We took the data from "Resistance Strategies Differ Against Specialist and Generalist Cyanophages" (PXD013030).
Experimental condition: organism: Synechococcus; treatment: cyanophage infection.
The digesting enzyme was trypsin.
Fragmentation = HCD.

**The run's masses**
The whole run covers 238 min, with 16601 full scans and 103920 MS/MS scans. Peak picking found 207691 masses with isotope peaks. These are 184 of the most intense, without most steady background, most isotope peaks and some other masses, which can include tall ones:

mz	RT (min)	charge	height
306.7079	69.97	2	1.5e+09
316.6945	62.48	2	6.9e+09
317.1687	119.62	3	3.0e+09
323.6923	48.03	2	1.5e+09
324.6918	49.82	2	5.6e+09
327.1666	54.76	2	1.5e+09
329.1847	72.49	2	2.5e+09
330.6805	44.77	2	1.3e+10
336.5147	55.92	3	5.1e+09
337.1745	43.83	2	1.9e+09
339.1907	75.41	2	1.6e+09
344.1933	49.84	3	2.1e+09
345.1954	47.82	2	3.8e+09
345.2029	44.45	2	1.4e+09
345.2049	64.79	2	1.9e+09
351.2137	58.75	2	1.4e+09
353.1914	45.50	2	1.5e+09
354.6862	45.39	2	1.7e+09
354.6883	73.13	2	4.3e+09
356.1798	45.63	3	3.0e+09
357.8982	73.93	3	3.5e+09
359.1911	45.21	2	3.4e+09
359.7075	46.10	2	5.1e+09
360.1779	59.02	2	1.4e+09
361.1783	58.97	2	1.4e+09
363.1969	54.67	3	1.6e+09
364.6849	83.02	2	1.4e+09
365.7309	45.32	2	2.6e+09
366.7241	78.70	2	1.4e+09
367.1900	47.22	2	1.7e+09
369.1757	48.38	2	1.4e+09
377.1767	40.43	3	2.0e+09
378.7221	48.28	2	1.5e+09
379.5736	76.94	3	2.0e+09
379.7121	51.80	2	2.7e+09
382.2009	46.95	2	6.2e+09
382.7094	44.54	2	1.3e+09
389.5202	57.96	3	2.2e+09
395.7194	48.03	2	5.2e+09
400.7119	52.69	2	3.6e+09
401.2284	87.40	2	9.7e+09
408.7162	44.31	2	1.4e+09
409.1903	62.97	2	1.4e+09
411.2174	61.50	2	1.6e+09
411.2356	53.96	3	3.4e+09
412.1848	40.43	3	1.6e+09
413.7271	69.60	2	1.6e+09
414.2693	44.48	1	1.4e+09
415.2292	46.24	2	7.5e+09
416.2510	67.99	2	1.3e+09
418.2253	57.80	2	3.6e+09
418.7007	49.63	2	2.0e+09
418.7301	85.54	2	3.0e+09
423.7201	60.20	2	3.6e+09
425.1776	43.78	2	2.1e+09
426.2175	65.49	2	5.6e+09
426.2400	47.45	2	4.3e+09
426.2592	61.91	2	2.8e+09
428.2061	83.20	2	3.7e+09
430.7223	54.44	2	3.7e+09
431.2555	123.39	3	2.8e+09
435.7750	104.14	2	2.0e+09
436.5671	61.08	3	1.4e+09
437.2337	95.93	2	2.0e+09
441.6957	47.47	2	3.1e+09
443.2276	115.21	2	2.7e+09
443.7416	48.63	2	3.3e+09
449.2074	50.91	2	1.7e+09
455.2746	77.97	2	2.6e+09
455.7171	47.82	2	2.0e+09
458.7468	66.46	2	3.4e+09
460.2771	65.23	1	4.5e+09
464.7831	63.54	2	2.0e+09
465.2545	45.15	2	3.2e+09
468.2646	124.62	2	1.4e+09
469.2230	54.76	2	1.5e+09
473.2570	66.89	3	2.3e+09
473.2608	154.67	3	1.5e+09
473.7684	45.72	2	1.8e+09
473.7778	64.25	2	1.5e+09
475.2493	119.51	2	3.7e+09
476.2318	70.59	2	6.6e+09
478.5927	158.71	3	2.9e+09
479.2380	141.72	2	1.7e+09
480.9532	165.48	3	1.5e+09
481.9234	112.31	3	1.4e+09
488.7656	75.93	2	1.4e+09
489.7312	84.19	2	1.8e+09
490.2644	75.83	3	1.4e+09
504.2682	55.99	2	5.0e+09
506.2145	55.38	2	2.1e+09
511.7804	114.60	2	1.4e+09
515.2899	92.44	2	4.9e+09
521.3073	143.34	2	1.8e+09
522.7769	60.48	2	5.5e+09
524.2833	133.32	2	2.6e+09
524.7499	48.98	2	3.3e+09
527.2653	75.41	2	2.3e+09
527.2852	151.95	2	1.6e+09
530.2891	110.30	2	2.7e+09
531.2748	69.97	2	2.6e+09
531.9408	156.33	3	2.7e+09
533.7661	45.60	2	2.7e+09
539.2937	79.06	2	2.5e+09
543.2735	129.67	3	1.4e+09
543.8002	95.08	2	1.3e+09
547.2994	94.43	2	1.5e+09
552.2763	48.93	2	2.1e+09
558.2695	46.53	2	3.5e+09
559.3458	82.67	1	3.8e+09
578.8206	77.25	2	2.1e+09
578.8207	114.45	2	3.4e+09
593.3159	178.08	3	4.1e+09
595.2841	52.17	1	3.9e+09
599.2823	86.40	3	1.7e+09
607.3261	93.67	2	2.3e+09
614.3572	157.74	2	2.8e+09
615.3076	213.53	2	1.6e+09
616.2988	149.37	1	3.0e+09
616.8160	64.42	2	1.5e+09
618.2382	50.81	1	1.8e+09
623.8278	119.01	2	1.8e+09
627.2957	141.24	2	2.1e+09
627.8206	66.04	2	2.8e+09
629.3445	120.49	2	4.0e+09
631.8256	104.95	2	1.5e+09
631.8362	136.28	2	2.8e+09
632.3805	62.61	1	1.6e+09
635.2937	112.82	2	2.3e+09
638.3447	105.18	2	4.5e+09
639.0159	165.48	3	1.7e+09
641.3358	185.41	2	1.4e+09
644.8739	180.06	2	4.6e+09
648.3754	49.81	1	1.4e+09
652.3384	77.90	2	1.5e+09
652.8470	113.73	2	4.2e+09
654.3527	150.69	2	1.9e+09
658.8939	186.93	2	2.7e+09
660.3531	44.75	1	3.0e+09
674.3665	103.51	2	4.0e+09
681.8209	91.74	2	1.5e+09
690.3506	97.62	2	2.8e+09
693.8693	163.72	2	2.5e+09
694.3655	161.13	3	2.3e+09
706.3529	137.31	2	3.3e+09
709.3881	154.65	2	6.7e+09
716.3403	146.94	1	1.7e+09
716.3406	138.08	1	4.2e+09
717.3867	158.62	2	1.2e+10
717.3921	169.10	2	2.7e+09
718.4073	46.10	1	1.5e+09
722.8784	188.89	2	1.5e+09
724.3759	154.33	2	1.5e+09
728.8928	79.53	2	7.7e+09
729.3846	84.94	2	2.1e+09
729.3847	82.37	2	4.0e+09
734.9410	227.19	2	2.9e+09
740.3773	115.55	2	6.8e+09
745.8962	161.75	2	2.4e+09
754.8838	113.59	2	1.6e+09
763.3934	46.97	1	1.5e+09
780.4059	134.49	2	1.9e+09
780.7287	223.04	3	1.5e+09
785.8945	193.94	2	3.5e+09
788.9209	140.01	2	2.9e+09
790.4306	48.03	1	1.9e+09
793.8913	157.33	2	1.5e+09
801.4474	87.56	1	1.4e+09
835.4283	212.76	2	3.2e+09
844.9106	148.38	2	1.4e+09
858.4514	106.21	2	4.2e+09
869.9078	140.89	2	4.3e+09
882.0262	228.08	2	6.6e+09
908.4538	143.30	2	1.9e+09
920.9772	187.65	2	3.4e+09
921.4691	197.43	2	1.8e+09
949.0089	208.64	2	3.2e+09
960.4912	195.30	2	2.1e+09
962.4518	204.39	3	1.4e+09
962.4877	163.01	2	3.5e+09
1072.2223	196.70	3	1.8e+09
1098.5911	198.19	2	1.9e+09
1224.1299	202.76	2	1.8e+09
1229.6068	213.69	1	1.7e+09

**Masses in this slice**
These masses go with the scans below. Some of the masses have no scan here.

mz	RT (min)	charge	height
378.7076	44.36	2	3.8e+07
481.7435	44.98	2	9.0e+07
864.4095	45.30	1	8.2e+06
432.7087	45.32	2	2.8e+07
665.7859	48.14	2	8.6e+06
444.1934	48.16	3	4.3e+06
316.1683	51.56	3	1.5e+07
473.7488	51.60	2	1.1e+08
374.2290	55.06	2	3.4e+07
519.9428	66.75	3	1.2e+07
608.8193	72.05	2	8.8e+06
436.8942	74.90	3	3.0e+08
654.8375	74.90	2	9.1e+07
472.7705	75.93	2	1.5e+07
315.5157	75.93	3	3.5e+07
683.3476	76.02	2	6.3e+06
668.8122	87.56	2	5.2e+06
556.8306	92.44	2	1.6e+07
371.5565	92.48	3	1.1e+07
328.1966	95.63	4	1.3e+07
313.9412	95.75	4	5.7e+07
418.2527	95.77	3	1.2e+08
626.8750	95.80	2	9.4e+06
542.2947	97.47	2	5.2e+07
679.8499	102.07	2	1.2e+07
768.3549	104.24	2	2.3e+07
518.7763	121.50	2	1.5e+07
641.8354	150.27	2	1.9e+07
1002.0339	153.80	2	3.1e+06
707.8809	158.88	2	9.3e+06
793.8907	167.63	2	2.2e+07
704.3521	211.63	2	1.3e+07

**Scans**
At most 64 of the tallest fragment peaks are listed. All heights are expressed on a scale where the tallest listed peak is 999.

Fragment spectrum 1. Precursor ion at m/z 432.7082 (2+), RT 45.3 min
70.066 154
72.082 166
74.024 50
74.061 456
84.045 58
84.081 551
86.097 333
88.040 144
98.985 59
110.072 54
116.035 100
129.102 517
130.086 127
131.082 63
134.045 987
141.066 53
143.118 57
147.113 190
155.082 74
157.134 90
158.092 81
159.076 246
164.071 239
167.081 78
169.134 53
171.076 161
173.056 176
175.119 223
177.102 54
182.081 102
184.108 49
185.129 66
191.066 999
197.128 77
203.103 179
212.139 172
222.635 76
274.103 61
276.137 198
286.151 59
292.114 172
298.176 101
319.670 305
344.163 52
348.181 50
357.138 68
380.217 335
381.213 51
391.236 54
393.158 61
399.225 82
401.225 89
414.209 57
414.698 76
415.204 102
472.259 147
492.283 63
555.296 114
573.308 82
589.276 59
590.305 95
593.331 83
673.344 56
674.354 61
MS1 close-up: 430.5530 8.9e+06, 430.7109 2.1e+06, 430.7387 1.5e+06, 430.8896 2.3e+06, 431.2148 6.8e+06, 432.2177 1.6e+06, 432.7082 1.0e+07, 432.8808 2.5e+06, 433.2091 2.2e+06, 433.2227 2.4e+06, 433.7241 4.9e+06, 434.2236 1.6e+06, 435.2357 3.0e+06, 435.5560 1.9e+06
Explained peaks:
  70.066 Imm-P
  72.082 Imm-V
  74.061 Imm-T
  84.081 Imm-K-NH3
  88.040 Imm-D
  116.035 y(1)-H2O
  134.045 y(1)
  173.056 y(2)-H2O
  191.066 y(2)
  212.139 b(2)-CH4SO
  274.103 y(3)-H2O
  276.137 b(2)
  292.114 y(3)
  298.176 int. PVT
  344.163 int. M[Oxidation]PV
  393.158 y(4)
  399.225 int. PVTT
  472.259 b(4)
  555.296 b(5)-H2O
  573.308 b(5)
  674.354 b(6)
Peptide candidates:
1. KM[Oxidation]PVTTGD (prob. 90%)

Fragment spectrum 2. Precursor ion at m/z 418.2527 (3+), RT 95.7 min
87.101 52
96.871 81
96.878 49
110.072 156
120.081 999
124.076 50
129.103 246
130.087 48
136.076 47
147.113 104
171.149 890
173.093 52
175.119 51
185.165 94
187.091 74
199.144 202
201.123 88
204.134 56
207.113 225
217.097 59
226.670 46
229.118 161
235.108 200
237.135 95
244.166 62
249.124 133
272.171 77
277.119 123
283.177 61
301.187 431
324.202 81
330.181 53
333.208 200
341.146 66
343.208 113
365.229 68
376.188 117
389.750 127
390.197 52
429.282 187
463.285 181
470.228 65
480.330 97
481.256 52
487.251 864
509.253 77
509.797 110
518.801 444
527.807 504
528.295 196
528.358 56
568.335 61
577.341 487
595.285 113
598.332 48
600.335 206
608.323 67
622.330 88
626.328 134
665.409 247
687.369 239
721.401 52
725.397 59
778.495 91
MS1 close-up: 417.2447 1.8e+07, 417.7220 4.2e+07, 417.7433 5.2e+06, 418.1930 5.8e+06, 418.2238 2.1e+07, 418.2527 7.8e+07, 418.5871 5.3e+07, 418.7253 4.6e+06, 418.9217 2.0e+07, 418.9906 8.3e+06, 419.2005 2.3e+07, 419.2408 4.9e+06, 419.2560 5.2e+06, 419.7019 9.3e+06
Explained peaks:
  110.072 Imm-H
  120.081 Imm-F
  129.103 y(1)-H2O
  130.087 y(1)-NH3
  147.113 y(1)
  171.149 a(2)
  199.144 b(2)
  201.123 int. VE-CO
  204.134 y(2)
  229.118 int. VE
  237.135 int. HV
  249.124 int. EF-CO
  277.119 int. EF
  283.177 y(3)-H2O
  301.187 y(3)
  333.208 y(6)^2+
  365.229 int. HVK
  376.188 int. VEF
  389.750 y(7)^2+
  429.282 y(4)
  463.285 y(8)^2+
  518.801 y(9)-H2O^2+
  527.807 y(9)^2+
  568.335 y(10)-H2O^2+
  577.341 y(10)^2+
  665.409 y(6)
  725.397 b(6)
  778.495 y(7)
Peptide candidates:
1. VVEFLHVKPGK (prob. 99%)
Probable second peptide in the scan: FSIPNEK, 2+, precursor 417.72. Ions: b(2) 235.108, y(3) 390.197, y(4) 487.251, y(5) 600.335, y(6) 687.369

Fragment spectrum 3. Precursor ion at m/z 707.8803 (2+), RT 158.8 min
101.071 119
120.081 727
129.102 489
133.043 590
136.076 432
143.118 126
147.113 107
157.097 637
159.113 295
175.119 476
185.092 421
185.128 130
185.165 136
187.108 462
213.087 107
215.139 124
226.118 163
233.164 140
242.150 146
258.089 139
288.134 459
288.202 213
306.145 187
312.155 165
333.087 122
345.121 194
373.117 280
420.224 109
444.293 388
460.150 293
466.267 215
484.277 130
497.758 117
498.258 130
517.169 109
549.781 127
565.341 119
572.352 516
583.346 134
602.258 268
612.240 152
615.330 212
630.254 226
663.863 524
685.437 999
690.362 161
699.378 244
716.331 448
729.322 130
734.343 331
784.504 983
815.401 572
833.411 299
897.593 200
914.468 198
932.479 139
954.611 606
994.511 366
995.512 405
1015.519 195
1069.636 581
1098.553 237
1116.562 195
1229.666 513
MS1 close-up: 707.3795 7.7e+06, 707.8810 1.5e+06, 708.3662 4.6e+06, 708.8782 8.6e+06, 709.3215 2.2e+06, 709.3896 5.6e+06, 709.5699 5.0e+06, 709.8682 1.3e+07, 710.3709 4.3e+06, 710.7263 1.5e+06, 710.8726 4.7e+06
Explained peaks:
  101.071 Imm-Q
  133.043 Imm-C(cam)
  157.097 a(2)
  175.119 y(1)
  185.092 b(2)
  242.150 int. IQ
  258.089 int. PC[Carbamidomethyl]
  288.202 y(2)
  333.087 int. C[Carbamidomethyl]DG
  345.121 b(3)
  373.117 int. PC[Carbamidomethyl]D
  444.293 y(4)
  460.150 b(4)
  517.169 b(5)
  572.352 y(5)
  602.258 a(6)
  612.240 b(6)-H2O
  630.254 b(6)
  663.863 y(12)^2+
  685.437 y(6)
  729.322 b(7)
  784.504 y(7)
  897.593 y(8)
  954.611 y(9)
  1069.636 y(10)
  1229.666 y(11)
Peptide candidates:
1. SPC[Carbamidomethyl]DGLVIQGVLR as its M+1 isotope (prob. 99%)

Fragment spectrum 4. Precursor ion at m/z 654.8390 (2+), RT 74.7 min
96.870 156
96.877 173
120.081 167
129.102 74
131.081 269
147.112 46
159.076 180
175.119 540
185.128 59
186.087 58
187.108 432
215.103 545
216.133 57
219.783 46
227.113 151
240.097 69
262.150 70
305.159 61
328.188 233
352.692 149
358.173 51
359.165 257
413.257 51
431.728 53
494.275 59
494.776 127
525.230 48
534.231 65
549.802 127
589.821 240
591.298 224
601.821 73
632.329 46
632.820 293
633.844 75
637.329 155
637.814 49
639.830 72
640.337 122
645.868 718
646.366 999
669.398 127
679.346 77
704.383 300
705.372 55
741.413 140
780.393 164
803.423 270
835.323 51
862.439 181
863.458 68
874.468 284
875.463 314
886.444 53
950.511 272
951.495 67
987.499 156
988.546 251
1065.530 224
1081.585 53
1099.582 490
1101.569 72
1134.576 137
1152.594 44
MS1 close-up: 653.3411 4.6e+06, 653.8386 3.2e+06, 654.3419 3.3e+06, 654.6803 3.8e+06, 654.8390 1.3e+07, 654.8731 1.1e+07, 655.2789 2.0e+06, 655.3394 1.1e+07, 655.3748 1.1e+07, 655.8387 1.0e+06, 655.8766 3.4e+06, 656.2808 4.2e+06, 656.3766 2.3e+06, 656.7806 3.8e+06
Explained peaks:
  120.081 Imm-F
  175.119 y(1)
  227.113 b(2)-NH3
  305.159 y(2)-NH3
  358.173 int. TGQA
  359.165 b(3)
  494.275 y(4)
  679.346 y(6)
  780.393 y(7)
  875.463 y(8)-H2O
  886.444 b(9)
  950.511 y(9)
  987.499 b(10)
  1065.530 y(10)
  1134.576 b(11)
Peptide candidates:
1. SRDGLTGQATFR (prob. 99%)

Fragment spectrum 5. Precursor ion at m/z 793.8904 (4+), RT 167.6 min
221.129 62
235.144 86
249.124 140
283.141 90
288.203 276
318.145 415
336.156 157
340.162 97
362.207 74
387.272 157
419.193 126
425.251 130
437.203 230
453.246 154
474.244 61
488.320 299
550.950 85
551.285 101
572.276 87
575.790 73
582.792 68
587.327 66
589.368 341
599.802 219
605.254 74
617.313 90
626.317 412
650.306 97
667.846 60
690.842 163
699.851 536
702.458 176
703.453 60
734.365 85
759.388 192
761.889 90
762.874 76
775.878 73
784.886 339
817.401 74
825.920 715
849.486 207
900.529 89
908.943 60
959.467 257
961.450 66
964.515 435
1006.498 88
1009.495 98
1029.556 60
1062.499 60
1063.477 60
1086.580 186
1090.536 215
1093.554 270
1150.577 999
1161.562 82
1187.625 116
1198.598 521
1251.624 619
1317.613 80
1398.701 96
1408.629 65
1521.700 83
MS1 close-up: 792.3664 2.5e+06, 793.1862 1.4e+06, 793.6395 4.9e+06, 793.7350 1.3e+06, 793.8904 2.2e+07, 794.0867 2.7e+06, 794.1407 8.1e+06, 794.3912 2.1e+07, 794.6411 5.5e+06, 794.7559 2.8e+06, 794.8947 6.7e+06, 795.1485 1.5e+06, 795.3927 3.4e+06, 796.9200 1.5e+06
Explained peaks:
  283.141 int. PNA
  340.162 int. PNAG
  453.246 int. PNAGL
  550.950 y(16)^3+
  551.285 y(10)^2+
  572.276 b(10)-H2O^2+
  599.802 y(11)^2+
  759.388 y(7)
  817.401 y(16)-NH3^2+
  825.920 y(16)^2+
  961.450 b(8)
  1062.499 b(9)
  1161.562 b(10)
  1198.598 y(11)
  1408.629 b(12)
  1521.700 b(13)
Peptide candidates:
1. YLSEHSPFTVSC[Carbamidomethyl]IPNAGLPENVGGVAHYR as its M+1 isotope (prob. 90%)

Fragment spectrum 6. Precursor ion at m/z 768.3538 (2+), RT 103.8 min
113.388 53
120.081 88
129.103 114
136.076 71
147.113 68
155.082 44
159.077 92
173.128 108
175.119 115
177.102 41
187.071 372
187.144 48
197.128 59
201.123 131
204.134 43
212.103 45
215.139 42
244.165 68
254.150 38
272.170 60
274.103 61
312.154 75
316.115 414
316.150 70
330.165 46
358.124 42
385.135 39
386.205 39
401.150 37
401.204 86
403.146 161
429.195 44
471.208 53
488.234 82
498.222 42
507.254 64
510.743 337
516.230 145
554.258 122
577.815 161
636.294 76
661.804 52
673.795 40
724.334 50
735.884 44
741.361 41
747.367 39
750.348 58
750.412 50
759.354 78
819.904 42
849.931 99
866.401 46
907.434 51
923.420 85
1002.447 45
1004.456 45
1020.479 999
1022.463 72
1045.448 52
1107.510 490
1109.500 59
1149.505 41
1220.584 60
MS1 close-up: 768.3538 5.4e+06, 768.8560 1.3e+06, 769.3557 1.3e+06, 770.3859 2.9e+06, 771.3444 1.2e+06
Explained peaks:
  155.082 int. PG
  159.077 a(2)
  173.128 int. IS-CO
  175.119 y(1)
  187.071 b(2)
  201.123 int. IS
  254.150 int. PGV
  312.154 int. EIS-H2O
  316.115 b(3)
  330.165 int. EIS
  401.204 a(4)
  429.195 b(4)
  488.234 a(5)
  498.222 b(5)-H2O
  507.254 y(5)
  510.743 y(10)^2+
  516.230 b(5)
  554.258 y(11)^2+
  636.294 y(6)
  759.354 prec-H2O^2+
  866.401 y(8)
  923.420 y(9)
  1020.479 y(10)
  1107.510 y(11)
  1220.584 y(12)
Peptide candidates:
1. GEEISPGVMESSASR (prob. 99%)

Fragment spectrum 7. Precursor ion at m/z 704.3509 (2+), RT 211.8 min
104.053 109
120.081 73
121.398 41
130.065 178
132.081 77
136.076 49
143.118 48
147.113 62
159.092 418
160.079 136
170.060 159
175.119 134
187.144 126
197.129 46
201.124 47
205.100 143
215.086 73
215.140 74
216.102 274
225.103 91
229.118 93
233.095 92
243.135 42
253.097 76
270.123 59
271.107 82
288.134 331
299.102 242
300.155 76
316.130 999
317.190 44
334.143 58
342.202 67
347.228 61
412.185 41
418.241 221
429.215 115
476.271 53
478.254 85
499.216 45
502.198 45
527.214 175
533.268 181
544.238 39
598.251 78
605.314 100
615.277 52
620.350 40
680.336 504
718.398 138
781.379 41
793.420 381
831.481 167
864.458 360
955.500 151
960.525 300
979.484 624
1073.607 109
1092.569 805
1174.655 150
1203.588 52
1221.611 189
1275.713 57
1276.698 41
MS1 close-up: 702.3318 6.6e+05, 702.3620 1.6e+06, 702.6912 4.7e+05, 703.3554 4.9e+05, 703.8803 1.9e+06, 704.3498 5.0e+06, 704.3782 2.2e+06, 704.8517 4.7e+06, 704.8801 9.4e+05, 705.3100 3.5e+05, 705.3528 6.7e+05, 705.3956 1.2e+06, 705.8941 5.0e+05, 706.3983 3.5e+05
Explained peaks:
  120.081 Imm-F
  159.092 Imm-W
  175.119 y(1)
  201.124 int. ID-CO
  215.140 int. EI-CO
  229.118 int. ID
  243.135 int. EI
  288.134 a(2)
  300.155 int. IDA
  316.130 b(2)
  317.190 y(3)
  418.241 y(4)
  429.215 b(3)
  533.268 y(5)
  544.238 b(4)
  615.277 b(5)
  680.336 y(6)
  793.420 y(7)
  864.458 y(8)
  979.484 y(9)
  1092.569 y(10)
  1221.611 y(11)
Peptide candidates:
1. WEIDALFDTAAR (prob. 99%)

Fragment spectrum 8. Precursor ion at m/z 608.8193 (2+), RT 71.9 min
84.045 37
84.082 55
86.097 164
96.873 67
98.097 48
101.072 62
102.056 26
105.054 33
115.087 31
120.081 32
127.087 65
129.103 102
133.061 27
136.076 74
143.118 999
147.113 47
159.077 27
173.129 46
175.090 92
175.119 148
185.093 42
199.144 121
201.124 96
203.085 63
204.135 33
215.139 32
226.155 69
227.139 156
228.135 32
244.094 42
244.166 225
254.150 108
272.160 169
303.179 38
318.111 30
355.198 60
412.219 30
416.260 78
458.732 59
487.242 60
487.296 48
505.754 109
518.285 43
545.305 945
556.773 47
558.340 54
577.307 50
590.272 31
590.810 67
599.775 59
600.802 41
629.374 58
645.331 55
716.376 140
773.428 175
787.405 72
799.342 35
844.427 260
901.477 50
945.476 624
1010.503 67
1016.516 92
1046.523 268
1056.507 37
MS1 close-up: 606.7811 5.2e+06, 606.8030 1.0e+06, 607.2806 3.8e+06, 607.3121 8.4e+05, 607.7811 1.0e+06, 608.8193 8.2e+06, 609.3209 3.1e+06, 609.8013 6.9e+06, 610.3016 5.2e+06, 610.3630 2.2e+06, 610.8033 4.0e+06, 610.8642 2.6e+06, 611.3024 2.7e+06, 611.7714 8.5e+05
Explained peaks:
  84.045 Imm-Q-NH3
  86.097 Imm-L/I
  101.072 Imm-Q
  143.118 a(1)
  159.077 int. TG
  175.119 y(1)
  244.166 a(2)
  254.150 b(2)-H2O
  272.160 b(2)
  303.179 y(2)
  355.198 b(3)-H2O
  412.219 b(4)-H2O
  416.260 y(3)
  645.331 y(5)
  716.376 y(6)
  787.405 y(7)
  844.427 y(8)
  945.476 y(9)
  1046.523 y(10)
Peptide candidates:
1. [Carbamidomethyl]-ITTGAANDLQR (prob. 85%)

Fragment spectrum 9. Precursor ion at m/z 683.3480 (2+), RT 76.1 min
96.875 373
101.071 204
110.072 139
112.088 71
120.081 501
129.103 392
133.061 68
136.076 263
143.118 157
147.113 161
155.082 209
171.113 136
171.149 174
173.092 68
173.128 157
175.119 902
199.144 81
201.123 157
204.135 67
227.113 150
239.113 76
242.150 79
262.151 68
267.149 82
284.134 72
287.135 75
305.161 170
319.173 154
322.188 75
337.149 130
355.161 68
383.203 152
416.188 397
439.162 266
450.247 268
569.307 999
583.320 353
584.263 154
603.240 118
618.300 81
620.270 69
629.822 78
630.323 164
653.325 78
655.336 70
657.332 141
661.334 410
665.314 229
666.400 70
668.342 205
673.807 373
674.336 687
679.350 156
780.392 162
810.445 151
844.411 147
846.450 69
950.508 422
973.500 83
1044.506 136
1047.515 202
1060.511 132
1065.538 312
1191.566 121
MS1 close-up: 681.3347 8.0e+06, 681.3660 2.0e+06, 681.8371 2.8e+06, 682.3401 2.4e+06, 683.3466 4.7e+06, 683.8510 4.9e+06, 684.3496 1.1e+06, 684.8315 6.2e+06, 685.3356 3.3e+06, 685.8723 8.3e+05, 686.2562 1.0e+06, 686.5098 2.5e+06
Compared with scan 4, this peptide measures about 57.02 Da heavier. Shared peaks include that scan's y(1), y(6), y(7), y(9) and y(10). Moved by the same mass: that scan's b(3) to 416.188, b(10) to 1044.506.
Explained peaks:
  101.071 Imm-Q
  112.088 Imm-R-NH3
  120.081 Imm-F
  175.119 y(1)
  284.134 b(2)-NH3
  287.135 int. TGQ
  305.161 y(2)-NH3
  322.188 y(2)
  416.188 b(3)
  661.334 y(6)-H2O
  674.336 prec-H2O^2+
  679.350 y(6)
  780.392 y(7)
  950.508 y(9)
  1044.506 b(10)
  1047.515 y(10)-H2O
  1065.538 y(10)
  1191.566 b(11)
Peptide candidates:
1. [Carbamidomethyl]-SRDGLTGQATFR (prob. 65%)

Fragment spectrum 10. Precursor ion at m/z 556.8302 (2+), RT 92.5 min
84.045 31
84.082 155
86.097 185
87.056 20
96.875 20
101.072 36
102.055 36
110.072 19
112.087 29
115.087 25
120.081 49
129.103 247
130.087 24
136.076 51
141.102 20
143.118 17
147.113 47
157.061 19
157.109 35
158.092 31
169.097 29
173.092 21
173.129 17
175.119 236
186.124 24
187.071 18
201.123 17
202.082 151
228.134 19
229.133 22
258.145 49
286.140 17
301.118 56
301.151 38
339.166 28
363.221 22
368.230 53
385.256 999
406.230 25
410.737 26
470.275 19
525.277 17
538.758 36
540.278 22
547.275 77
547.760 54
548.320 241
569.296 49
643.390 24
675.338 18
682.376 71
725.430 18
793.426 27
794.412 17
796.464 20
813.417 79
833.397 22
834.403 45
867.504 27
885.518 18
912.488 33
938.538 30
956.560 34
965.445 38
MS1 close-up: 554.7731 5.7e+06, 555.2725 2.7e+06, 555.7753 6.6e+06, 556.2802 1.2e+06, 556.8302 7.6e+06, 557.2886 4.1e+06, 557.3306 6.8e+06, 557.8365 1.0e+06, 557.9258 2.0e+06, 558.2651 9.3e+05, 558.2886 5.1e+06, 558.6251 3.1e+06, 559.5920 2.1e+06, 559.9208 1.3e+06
Explained peaks:
  84.045 Imm-E-H2O
  86.097 Imm-L/I
  102.055 Imm-E
  112.087 Imm-R-NH3
  157.109 y(1)-H2O
  158.092 y(1)-NH3
  175.119 y(1)
  229.133 y(2)-NH3
  363.221 b(7)^2+
  470.275 b(4)
  548.320 prec-NH3^2+
  643.390 y(7)
  725.430 b(7)
  796.464 b(8)
  867.504 b(9)
  885.518 y(9)
  938.538 b(10)
  956.560 y(10)
Peptide candidates:
1. RALEALAAAAR (prob. 99%)

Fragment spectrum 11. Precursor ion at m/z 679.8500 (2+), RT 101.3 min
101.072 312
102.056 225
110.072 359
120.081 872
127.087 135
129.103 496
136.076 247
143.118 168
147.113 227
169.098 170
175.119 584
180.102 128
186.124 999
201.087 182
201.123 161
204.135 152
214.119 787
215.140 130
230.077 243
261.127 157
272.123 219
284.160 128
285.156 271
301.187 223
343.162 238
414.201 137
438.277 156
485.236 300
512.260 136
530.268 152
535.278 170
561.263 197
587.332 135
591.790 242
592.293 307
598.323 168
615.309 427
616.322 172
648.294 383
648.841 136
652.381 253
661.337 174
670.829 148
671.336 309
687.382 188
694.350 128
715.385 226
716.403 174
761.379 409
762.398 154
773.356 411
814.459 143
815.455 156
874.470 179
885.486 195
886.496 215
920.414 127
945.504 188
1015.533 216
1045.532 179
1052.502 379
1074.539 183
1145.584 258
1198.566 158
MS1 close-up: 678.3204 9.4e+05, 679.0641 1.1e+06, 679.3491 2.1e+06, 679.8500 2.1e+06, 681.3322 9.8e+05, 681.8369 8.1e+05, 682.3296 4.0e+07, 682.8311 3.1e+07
Explained peaks:
  101.072 Imm-Q
  102.056 Imm-E
  186.124 a(2)
  214.119 b(2)
  272.123 int. AEA
  285.156 b(3)
  414.201 b(4)
  485.236 b(5)
  561.263 y(5)
  598.323 b(6)
  648.294 y(6)
  671.336 prec-NH3^2+
  761.379 y(7)
  874.470 y(8)
  945.504 y(9)
  1074.539 y(10)
  1145.584 y(11)
Peptide candidates:
1. NVAEAIISKNQGN[Deamidated] (prob. 85%)
2. NVAEAIISKN[Deamidated]QGN (prob. 10%)

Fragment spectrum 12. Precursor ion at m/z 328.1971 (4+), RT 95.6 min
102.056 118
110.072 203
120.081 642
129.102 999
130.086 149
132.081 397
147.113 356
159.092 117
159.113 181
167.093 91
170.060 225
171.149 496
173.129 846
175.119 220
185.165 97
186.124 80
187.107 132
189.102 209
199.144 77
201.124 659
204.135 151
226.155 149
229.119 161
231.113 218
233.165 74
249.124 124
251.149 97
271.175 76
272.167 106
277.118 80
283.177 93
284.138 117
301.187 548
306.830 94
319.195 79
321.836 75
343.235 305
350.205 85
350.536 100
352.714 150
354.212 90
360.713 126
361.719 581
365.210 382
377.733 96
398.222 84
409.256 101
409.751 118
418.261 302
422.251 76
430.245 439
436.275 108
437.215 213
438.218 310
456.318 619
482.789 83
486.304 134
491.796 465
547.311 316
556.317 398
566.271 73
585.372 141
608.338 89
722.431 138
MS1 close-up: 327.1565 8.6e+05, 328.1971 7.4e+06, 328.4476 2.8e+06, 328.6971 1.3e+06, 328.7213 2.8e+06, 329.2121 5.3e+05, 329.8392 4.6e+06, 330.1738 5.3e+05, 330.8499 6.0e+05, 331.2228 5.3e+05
Explained peaks: none
Peptide candidates: no reliable match

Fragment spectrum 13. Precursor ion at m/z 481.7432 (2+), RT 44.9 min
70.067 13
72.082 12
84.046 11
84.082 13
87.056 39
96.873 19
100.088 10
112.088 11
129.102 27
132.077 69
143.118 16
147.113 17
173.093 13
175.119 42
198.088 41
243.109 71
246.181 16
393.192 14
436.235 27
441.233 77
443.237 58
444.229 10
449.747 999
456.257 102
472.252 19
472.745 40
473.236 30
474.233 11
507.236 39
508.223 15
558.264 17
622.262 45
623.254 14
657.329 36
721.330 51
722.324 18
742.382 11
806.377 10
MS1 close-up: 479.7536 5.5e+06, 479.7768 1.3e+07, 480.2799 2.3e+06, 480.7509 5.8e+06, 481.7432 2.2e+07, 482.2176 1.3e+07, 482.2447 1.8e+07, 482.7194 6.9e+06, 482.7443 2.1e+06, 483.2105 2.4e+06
Explained peaks:
  84.046 Imm-Q-NH3
  112.088 Imm-R-NH3
  175.119 y(1)
  443.237 y(4)-CH4SO
  449.747 prec-CH4SO^2+
  456.257 b(4)
  472.745 prec-H2O^2+
  473.236 prec-NH3^2+
  507.236 y(4)
  558.264 y(5)-CH4SO
  622.262 y(5)
  742.382 y(7)-CH4SO
  806.377 y(7)
Peptide candidates:
1. RALDQGM[Oxidation]R (prob. 75%)
2. RAIDQGM[Oxidation]R (prob. 15%)

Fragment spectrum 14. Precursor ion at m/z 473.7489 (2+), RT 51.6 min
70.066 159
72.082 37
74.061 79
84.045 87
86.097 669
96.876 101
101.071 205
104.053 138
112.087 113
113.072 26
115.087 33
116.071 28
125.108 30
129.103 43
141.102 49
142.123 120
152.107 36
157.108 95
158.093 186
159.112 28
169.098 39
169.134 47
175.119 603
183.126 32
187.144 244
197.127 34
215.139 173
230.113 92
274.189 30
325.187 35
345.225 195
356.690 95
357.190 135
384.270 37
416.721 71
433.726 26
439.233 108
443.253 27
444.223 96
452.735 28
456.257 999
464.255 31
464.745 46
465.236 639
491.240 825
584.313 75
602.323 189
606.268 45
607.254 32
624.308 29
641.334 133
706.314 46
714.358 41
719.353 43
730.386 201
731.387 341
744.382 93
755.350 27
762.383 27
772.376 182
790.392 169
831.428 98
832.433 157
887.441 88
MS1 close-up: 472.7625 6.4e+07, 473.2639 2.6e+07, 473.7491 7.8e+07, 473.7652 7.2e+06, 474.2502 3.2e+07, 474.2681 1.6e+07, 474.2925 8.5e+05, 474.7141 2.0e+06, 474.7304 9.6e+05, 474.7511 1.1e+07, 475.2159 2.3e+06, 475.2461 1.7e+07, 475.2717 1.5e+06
Explained peaks:
  84.045 Imm-Q-NH3
  86.097 Imm-L/I
  101.071 Imm-Q
  104.053 Imm-M
  112.087 Imm-R-NH3
  157.108 y(1)-H2O
  158.093 y(1)-NH3
  175.119 y(1)
  439.233 b(4)-NH3
  456.257 b(4)
  464.745 prec-H2O^2+
  465.236 prec-NH3^2+
  491.240 y(4)
  584.313 b(5)
  606.268 y(5)
  624.308 b(6)-NH3
  641.334 b(6)
  719.353 y(6)
  744.382 a(7)
  755.350 b(7)-NH3
  772.376 b(7)
  790.392 y(7)
Peptide candidates:
1. RALDQGMR (prob. 85%)
2. RAIDQGMR (prob. 15%)

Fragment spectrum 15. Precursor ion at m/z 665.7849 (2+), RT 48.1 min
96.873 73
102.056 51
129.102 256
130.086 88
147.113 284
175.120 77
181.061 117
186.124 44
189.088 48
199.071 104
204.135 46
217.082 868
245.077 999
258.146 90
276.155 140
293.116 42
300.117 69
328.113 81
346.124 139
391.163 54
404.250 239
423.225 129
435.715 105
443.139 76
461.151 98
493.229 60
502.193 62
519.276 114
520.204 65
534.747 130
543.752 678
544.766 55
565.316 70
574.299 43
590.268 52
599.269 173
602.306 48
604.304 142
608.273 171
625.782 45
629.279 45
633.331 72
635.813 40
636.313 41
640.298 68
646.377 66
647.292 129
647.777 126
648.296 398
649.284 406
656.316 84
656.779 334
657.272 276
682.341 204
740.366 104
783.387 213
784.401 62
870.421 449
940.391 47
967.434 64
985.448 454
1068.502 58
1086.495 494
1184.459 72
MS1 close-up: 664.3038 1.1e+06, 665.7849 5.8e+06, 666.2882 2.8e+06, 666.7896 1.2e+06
Explained peaks:
  102.056 Imm-E
  129.102 y(1)-H2O
  130.086 y(1)-NH3
  147.113 y(1)
  189.088 int. ST
  217.082 a(2)
  245.077 b(2)
  258.146 y(2)-H2O
  276.155 y(2)
  328.113 b(3)-H2O
  346.124 b(3)
  404.250 y(3)
  435.715 y(7)^2+
  443.139 b(4)-H2O
  461.151 b(4)
  493.229 y(8)^2+
  519.276 y(4)
  534.747 y(9)-H2O^2+
  543.752 y(9)^2+
  599.269 y(10)-H2O^2+
  608.273 y(10)^2+
  656.779 prec-H2O^2+
  657.272 prec-NH3^2+
  682.341 y(5)
  783.387 y(6)
  870.421 y(7)
  967.434 y(8)-H2O
  985.448 y(8)
  1086.495 y(9)
  1184.459 b(10)
Peptide candidates:
1. DETDSTYDKEK (prob. 99%)

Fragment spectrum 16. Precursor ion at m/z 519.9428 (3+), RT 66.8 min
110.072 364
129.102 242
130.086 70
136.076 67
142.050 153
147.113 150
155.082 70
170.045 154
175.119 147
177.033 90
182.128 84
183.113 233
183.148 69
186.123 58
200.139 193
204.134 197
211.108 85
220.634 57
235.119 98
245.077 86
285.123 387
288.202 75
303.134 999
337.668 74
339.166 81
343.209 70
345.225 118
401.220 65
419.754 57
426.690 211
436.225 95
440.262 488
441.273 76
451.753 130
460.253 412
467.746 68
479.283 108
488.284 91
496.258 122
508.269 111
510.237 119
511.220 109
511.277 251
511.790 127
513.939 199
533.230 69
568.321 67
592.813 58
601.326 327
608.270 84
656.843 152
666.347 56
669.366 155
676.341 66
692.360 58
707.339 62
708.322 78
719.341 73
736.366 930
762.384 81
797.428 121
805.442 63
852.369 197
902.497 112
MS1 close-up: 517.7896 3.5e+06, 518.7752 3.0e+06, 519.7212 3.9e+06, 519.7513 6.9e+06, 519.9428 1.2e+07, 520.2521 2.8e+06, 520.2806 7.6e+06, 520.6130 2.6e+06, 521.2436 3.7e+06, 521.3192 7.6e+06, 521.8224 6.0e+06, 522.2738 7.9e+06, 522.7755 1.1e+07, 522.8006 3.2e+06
Explained peaks:
  110.072 Imm-H
  175.119 y(1)
  200.139 a(2)
  211.108 b(2)-NH3
  220.634 y(4)^2+
  339.166 b(3)-H2O
  343.209 y(3)
  401.220 y(11)^3+
  440.262 y(4)
  467.746 y(8)^2+
  496.258 y(9)^2+
  513.939 prec-H2O^3+
  568.321 y(5)
  592.813 y(11)-NH3^2+
  601.326 y(11)^2+
  656.843 b(12)^2+
  669.366 y(6)
  692.360 b(13)^2+
  797.428 y(7)
Peptide candidates:
1. QVEPLGHQTQPPAR (prob. 99%)

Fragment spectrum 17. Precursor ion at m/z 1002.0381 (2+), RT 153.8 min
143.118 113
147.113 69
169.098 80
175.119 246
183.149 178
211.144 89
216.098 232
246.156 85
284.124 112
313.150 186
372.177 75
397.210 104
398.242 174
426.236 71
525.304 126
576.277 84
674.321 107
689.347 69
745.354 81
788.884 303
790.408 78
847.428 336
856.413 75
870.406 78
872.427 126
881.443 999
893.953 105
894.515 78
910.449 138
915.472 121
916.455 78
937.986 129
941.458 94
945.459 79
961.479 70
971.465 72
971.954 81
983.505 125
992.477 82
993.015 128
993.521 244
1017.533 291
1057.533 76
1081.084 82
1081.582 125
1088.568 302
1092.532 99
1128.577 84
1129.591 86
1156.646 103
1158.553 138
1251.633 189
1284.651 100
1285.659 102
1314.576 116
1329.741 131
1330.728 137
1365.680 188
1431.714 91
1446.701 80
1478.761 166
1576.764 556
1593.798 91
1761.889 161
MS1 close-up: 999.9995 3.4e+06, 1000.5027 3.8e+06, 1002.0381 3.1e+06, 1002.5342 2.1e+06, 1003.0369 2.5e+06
Explained peaks:
  169.098 int. PA
  175.119 y(1)
  183.149 int. LP-CO
  211.144 int. LP
  246.156 y(2)
  284.124 int. PAD
  397.210 int. LPAD
  525.304 b(5)
  576.277 y(5)
  788.884 y(15)-NH3^2+
  790.408 y(7)
  847.428 y(8)
  881.443 y(17)^2+
  937.986 y(18)^2+
  993.521 prec-NH3^2+
  1017.533 y(10)
  1088.568 y(11)
  1156.646 b(11)
  1251.633 y(12)
  1365.680 y(13)
  1478.761 y(14)
  1576.764 y(15)-NH3
  1593.798 y(15)
  1761.889 y(17)
Peptide candidates:
1. KLPADLNYAGIGTLSNEAR (prob. 99%)

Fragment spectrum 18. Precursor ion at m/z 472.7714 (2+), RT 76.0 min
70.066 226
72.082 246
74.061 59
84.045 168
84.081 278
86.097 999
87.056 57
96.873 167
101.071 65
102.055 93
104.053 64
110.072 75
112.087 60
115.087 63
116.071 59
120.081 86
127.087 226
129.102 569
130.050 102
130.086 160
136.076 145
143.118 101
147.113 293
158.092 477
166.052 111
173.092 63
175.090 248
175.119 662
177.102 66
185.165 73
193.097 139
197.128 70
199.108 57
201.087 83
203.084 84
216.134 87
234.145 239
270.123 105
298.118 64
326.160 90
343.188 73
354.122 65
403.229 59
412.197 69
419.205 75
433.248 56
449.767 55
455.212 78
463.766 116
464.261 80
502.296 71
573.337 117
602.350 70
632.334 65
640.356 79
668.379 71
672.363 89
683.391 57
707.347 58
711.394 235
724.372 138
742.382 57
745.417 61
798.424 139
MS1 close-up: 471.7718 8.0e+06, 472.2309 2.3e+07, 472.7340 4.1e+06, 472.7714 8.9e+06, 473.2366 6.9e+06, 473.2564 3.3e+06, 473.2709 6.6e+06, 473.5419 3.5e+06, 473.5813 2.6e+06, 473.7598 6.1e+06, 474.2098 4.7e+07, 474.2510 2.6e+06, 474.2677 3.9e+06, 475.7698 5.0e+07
Explained peaks:
  70.066 Imm-P
  84.081 Imm-K-NH3
  86.097 Imm-L/I
  112.087 Imm-R-NH3
  129.102 y(1)-H2O
  130.086 y(1)-NH3
  147.113 y(1)
  216.134 y(2)-H2O
  234.145 y(2)
  326.160 b(2)-NH3
  343.188 b(2)
  463.766 prec-H2O^2+
  464.261 prec-NH3^2+
  602.350 y(6)
  640.356 b(5)
  711.394 b(6)
  798.424 b(7)
Peptide candidates:
1. WRPSLASK (prob. 95%)

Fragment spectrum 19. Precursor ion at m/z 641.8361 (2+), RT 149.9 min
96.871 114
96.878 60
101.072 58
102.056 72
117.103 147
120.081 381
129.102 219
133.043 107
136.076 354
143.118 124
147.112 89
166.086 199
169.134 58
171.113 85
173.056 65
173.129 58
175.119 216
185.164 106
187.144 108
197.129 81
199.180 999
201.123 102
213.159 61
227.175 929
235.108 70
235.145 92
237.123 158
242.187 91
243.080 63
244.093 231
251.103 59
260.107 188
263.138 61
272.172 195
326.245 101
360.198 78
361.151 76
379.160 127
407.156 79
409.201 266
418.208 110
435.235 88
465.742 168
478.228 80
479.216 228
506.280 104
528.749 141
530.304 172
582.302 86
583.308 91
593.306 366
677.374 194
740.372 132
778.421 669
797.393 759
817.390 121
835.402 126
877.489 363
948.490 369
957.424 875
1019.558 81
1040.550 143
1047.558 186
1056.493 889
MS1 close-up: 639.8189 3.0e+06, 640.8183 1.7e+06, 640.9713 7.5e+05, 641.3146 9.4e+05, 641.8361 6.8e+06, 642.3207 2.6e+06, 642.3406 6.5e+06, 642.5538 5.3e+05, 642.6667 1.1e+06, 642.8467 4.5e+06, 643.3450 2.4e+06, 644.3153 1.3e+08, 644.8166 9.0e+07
Explained peaks:
  120.081 Imm-F
  133.043 Imm-C(cam)
  136.076 Imm-Y
  175.119 y(1)
  185.164 int. IV-CO
  199.180 a(2)
  213.159 int. IV
  227.175 b(2)
  235.108 int. FS
  260.107 int. VC[Carbamidomethyl]
  272.172 y(2)
  326.245 b(3)
  418.208 y(3)-NH3
  435.235 y(3)
  479.216 y(8)^2+
  528.749 y(9)^2+
  593.306 y(5)
  740.372 y(6)
  797.393 y(7)
  957.424 y(8)
  1056.493 y(9)
Peptide candidates:
1. LIVC[Carbamidomethyl]GFSAYPR (prob. 99%)

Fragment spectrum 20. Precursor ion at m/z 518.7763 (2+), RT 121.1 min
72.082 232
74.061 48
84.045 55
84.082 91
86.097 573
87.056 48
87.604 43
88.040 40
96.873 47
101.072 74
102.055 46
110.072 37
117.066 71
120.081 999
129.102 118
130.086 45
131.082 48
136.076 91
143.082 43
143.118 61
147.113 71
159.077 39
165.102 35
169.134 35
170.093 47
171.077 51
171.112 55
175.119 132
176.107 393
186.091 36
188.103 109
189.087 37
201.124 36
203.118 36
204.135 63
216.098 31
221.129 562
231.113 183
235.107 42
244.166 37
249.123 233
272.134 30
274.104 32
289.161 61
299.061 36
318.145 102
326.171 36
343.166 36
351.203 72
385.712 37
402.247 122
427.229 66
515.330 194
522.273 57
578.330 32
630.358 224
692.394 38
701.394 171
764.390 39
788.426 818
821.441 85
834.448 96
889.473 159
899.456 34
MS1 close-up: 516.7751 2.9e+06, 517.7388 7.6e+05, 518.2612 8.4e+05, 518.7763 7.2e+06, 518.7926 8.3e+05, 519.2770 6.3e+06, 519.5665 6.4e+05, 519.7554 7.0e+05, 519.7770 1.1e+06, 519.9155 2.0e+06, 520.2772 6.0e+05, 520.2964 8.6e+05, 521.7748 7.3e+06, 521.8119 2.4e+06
Explained peaks:
  74.061 Imm-T
  86.097 Imm-L/I
  87.056 Imm-N
  88.040 Imm-D
  120.081 Imm-F
  131.082 int. SA-CO
  159.077 int. SA
  171.077 int. TS-H2O
  175.119 y(1)
  189.087 int. TS
  221.129 a(2)
  231.113 b(2)-H2O
  249.123 b(2)
  272.134 y(2)-NH3
  274.104 int. SAD
  289.161 y(2)
  318.145 b(3)-H2O
  351.203 y(6)^2+
  385.712 y(7)-H2O^2+
  402.247 y(3)
  515.330 y(4)
  630.358 y(5)
  701.394 y(6)
  788.426 y(7)
  889.473 y(8)
Peptide candidates:
1. FTSADILNR (prob. 99%)

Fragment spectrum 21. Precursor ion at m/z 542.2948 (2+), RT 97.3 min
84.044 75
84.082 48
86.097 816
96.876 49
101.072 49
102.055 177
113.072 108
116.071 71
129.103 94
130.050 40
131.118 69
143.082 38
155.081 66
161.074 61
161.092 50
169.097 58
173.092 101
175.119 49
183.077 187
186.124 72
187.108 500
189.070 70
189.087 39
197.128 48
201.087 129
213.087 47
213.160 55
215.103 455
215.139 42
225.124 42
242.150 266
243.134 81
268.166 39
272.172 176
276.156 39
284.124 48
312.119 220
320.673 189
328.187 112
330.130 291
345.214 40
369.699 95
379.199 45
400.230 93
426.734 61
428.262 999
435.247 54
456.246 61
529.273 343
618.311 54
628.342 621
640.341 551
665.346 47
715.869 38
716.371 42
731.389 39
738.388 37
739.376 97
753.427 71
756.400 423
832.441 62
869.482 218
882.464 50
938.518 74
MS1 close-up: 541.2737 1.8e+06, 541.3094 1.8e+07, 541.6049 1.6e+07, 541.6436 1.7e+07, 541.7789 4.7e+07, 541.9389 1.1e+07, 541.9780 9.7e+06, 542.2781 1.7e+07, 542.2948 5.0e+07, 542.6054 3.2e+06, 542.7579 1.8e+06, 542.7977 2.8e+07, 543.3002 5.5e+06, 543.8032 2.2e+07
Explained peaks:
  84.044 Imm-E-H2O
  86.097 Imm-L/I
  101.072 Imm-Q
  102.055 Imm-E
  175.119 y(1)
  187.108 a(2)
  213.160 int. VL
  215.103 b(2)
  242.150 int. LQ
  272.172 y(2)
  328.187 b(3)
  369.699 y(6)-H2O^2+
  400.230 y(3)
  426.734 y(7)-NH3^2+
  435.247 y(7)^2+
  456.246 b(4)
  529.273 y(4)
  628.342 y(5)
  738.388 y(6)-H2O
  739.376 y(6)-NH3
  756.400 y(6)
  869.482 y(7)
Peptide candidates:
1. DVLQVEQPR (prob. 99%)

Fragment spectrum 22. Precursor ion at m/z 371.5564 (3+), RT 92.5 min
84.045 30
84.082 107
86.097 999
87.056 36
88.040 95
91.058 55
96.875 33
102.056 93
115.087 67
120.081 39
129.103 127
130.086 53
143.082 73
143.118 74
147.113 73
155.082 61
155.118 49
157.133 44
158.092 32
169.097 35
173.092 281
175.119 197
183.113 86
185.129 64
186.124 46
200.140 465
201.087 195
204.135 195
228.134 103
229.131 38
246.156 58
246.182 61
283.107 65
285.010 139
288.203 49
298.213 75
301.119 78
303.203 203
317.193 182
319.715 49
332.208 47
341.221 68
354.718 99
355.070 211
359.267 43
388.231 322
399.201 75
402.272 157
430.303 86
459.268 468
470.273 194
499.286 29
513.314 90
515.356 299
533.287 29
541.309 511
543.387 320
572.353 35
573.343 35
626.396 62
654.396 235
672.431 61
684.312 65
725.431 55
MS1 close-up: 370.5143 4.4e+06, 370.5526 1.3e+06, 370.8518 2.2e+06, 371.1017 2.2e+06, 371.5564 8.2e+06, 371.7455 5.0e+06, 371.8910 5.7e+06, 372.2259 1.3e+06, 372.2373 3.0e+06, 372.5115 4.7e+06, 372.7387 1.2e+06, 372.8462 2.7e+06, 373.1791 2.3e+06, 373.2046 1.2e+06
The same neutral mass as scan 10, in a different charge state and at about the same time. The peaks in common include scan 10's b(4), b(7) and y(1).
Explained peaks:
  84.045 Imm-E-H2O
  86.097 Imm-L/I
  102.056 Imm-E
  158.092 y(1)-NH3
  175.119 y(1)
  229.131 y(2)-NH3
  246.156 y(2)
  317.193 y(3)
  388.231 y(4)
  459.268 y(5)
  470.273 b(4)
  513.314 a(5)
  541.309 b(5)
  572.353 y(6)
  626.396 a(6)
  654.396 b(6)
  725.431 b(7)
Peptide candidates:
1. RALEALAAAAR (prob. 99%)

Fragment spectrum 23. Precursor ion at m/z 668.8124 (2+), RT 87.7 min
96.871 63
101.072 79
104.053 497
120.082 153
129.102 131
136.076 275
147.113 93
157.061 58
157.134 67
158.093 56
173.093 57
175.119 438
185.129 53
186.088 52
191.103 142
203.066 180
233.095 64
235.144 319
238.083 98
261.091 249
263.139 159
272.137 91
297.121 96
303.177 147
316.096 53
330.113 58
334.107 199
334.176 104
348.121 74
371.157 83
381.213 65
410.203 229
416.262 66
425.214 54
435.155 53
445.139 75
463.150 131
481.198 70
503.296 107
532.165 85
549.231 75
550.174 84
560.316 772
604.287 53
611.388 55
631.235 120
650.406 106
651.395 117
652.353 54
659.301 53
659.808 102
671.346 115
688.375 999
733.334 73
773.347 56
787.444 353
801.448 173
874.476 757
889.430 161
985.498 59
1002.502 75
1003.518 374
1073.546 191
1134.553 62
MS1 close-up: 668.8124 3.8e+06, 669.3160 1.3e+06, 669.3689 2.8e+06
Explained peaks:
  101.072 Imm-Q
  104.053 Imm-M
  158.093 y(1)-NH3
  175.119 y(1)
  186.088 int. QG
  203.066 b(2)
  233.095 int. ME-CO
  261.091 int. ME
  303.177 y(2)
  316.096 b(3)-H2O
  330.113 int. MES-H2O
  334.107 b(3)
  348.121 int. MES
  416.262 y(3)
  435.155 a(4)
  445.139 b(4)-H2O
  463.150 b(4)
  503.296 y(4)
  560.316 y(5)
  631.235 b(6)-H2O
  659.808 prec-H2O^2+
  671.346 y(6)-NH3
  688.375 y(6)
  787.444 y(7)
  874.476 y(8)
  1003.518 y(9)
  1134.553 y(10)
Peptide candidates:
1. SDMESVQGSIQR (prob. 99%)

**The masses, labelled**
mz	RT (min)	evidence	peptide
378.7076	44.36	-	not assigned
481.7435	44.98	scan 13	RALDQGM[Oxidation]R (I or L uncertain)
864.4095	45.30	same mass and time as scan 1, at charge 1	KM[Oxidation]PVTTGD
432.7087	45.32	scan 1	KM[Oxidation]PVTTGD
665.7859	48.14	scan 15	DETDSTYDKEK
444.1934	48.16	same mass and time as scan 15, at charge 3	DETDSTYDKEK
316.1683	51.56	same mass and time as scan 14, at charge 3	RALDQGMR
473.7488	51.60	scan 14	RALDQGMR
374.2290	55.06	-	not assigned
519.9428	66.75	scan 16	QVEPLGHQTQPPAR
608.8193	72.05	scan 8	[Carbamidomethyl]-ITTGAANDLQR
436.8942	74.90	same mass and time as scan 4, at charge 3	SRDGLTGQATFR
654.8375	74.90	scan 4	SRDGLTGQATFR
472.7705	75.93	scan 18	WRPSLASK
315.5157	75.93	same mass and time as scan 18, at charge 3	WRPSLASK
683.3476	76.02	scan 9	[Carbamidomethyl]-SRDGLTGQATFR (uncertain)
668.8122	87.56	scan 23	SDMESVQGSIQR
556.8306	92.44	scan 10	RALEALAAAAR
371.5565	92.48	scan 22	RALEALAAAAR
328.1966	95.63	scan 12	not assigned
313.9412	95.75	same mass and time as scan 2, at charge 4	VVEFLHVKPGK
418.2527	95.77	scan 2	VVEFLHVKPGK
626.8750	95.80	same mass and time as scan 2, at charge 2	VVEFLHVKPGK
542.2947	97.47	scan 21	DVLQVEQPR
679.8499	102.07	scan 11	NVAEAIISKNQGN[Deamidated] (site uncertain)
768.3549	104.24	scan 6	GEEISPGVMESSASR
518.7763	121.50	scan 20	FTSADILNR
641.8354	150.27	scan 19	LIVC[Carbamidomethyl]GFSAYPR
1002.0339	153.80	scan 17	KLPADLNYAGIGTLSNEAR
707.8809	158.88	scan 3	SPC[Carbamidomethyl]DGLVIQGVLR as its M+1 isotope
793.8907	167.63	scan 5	YLSEHSPFTVSC[Carbamidomethyl]IPNAGLPENVGGVAHYR as its M+1 isotope
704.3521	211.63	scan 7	WEIDALFDTAAR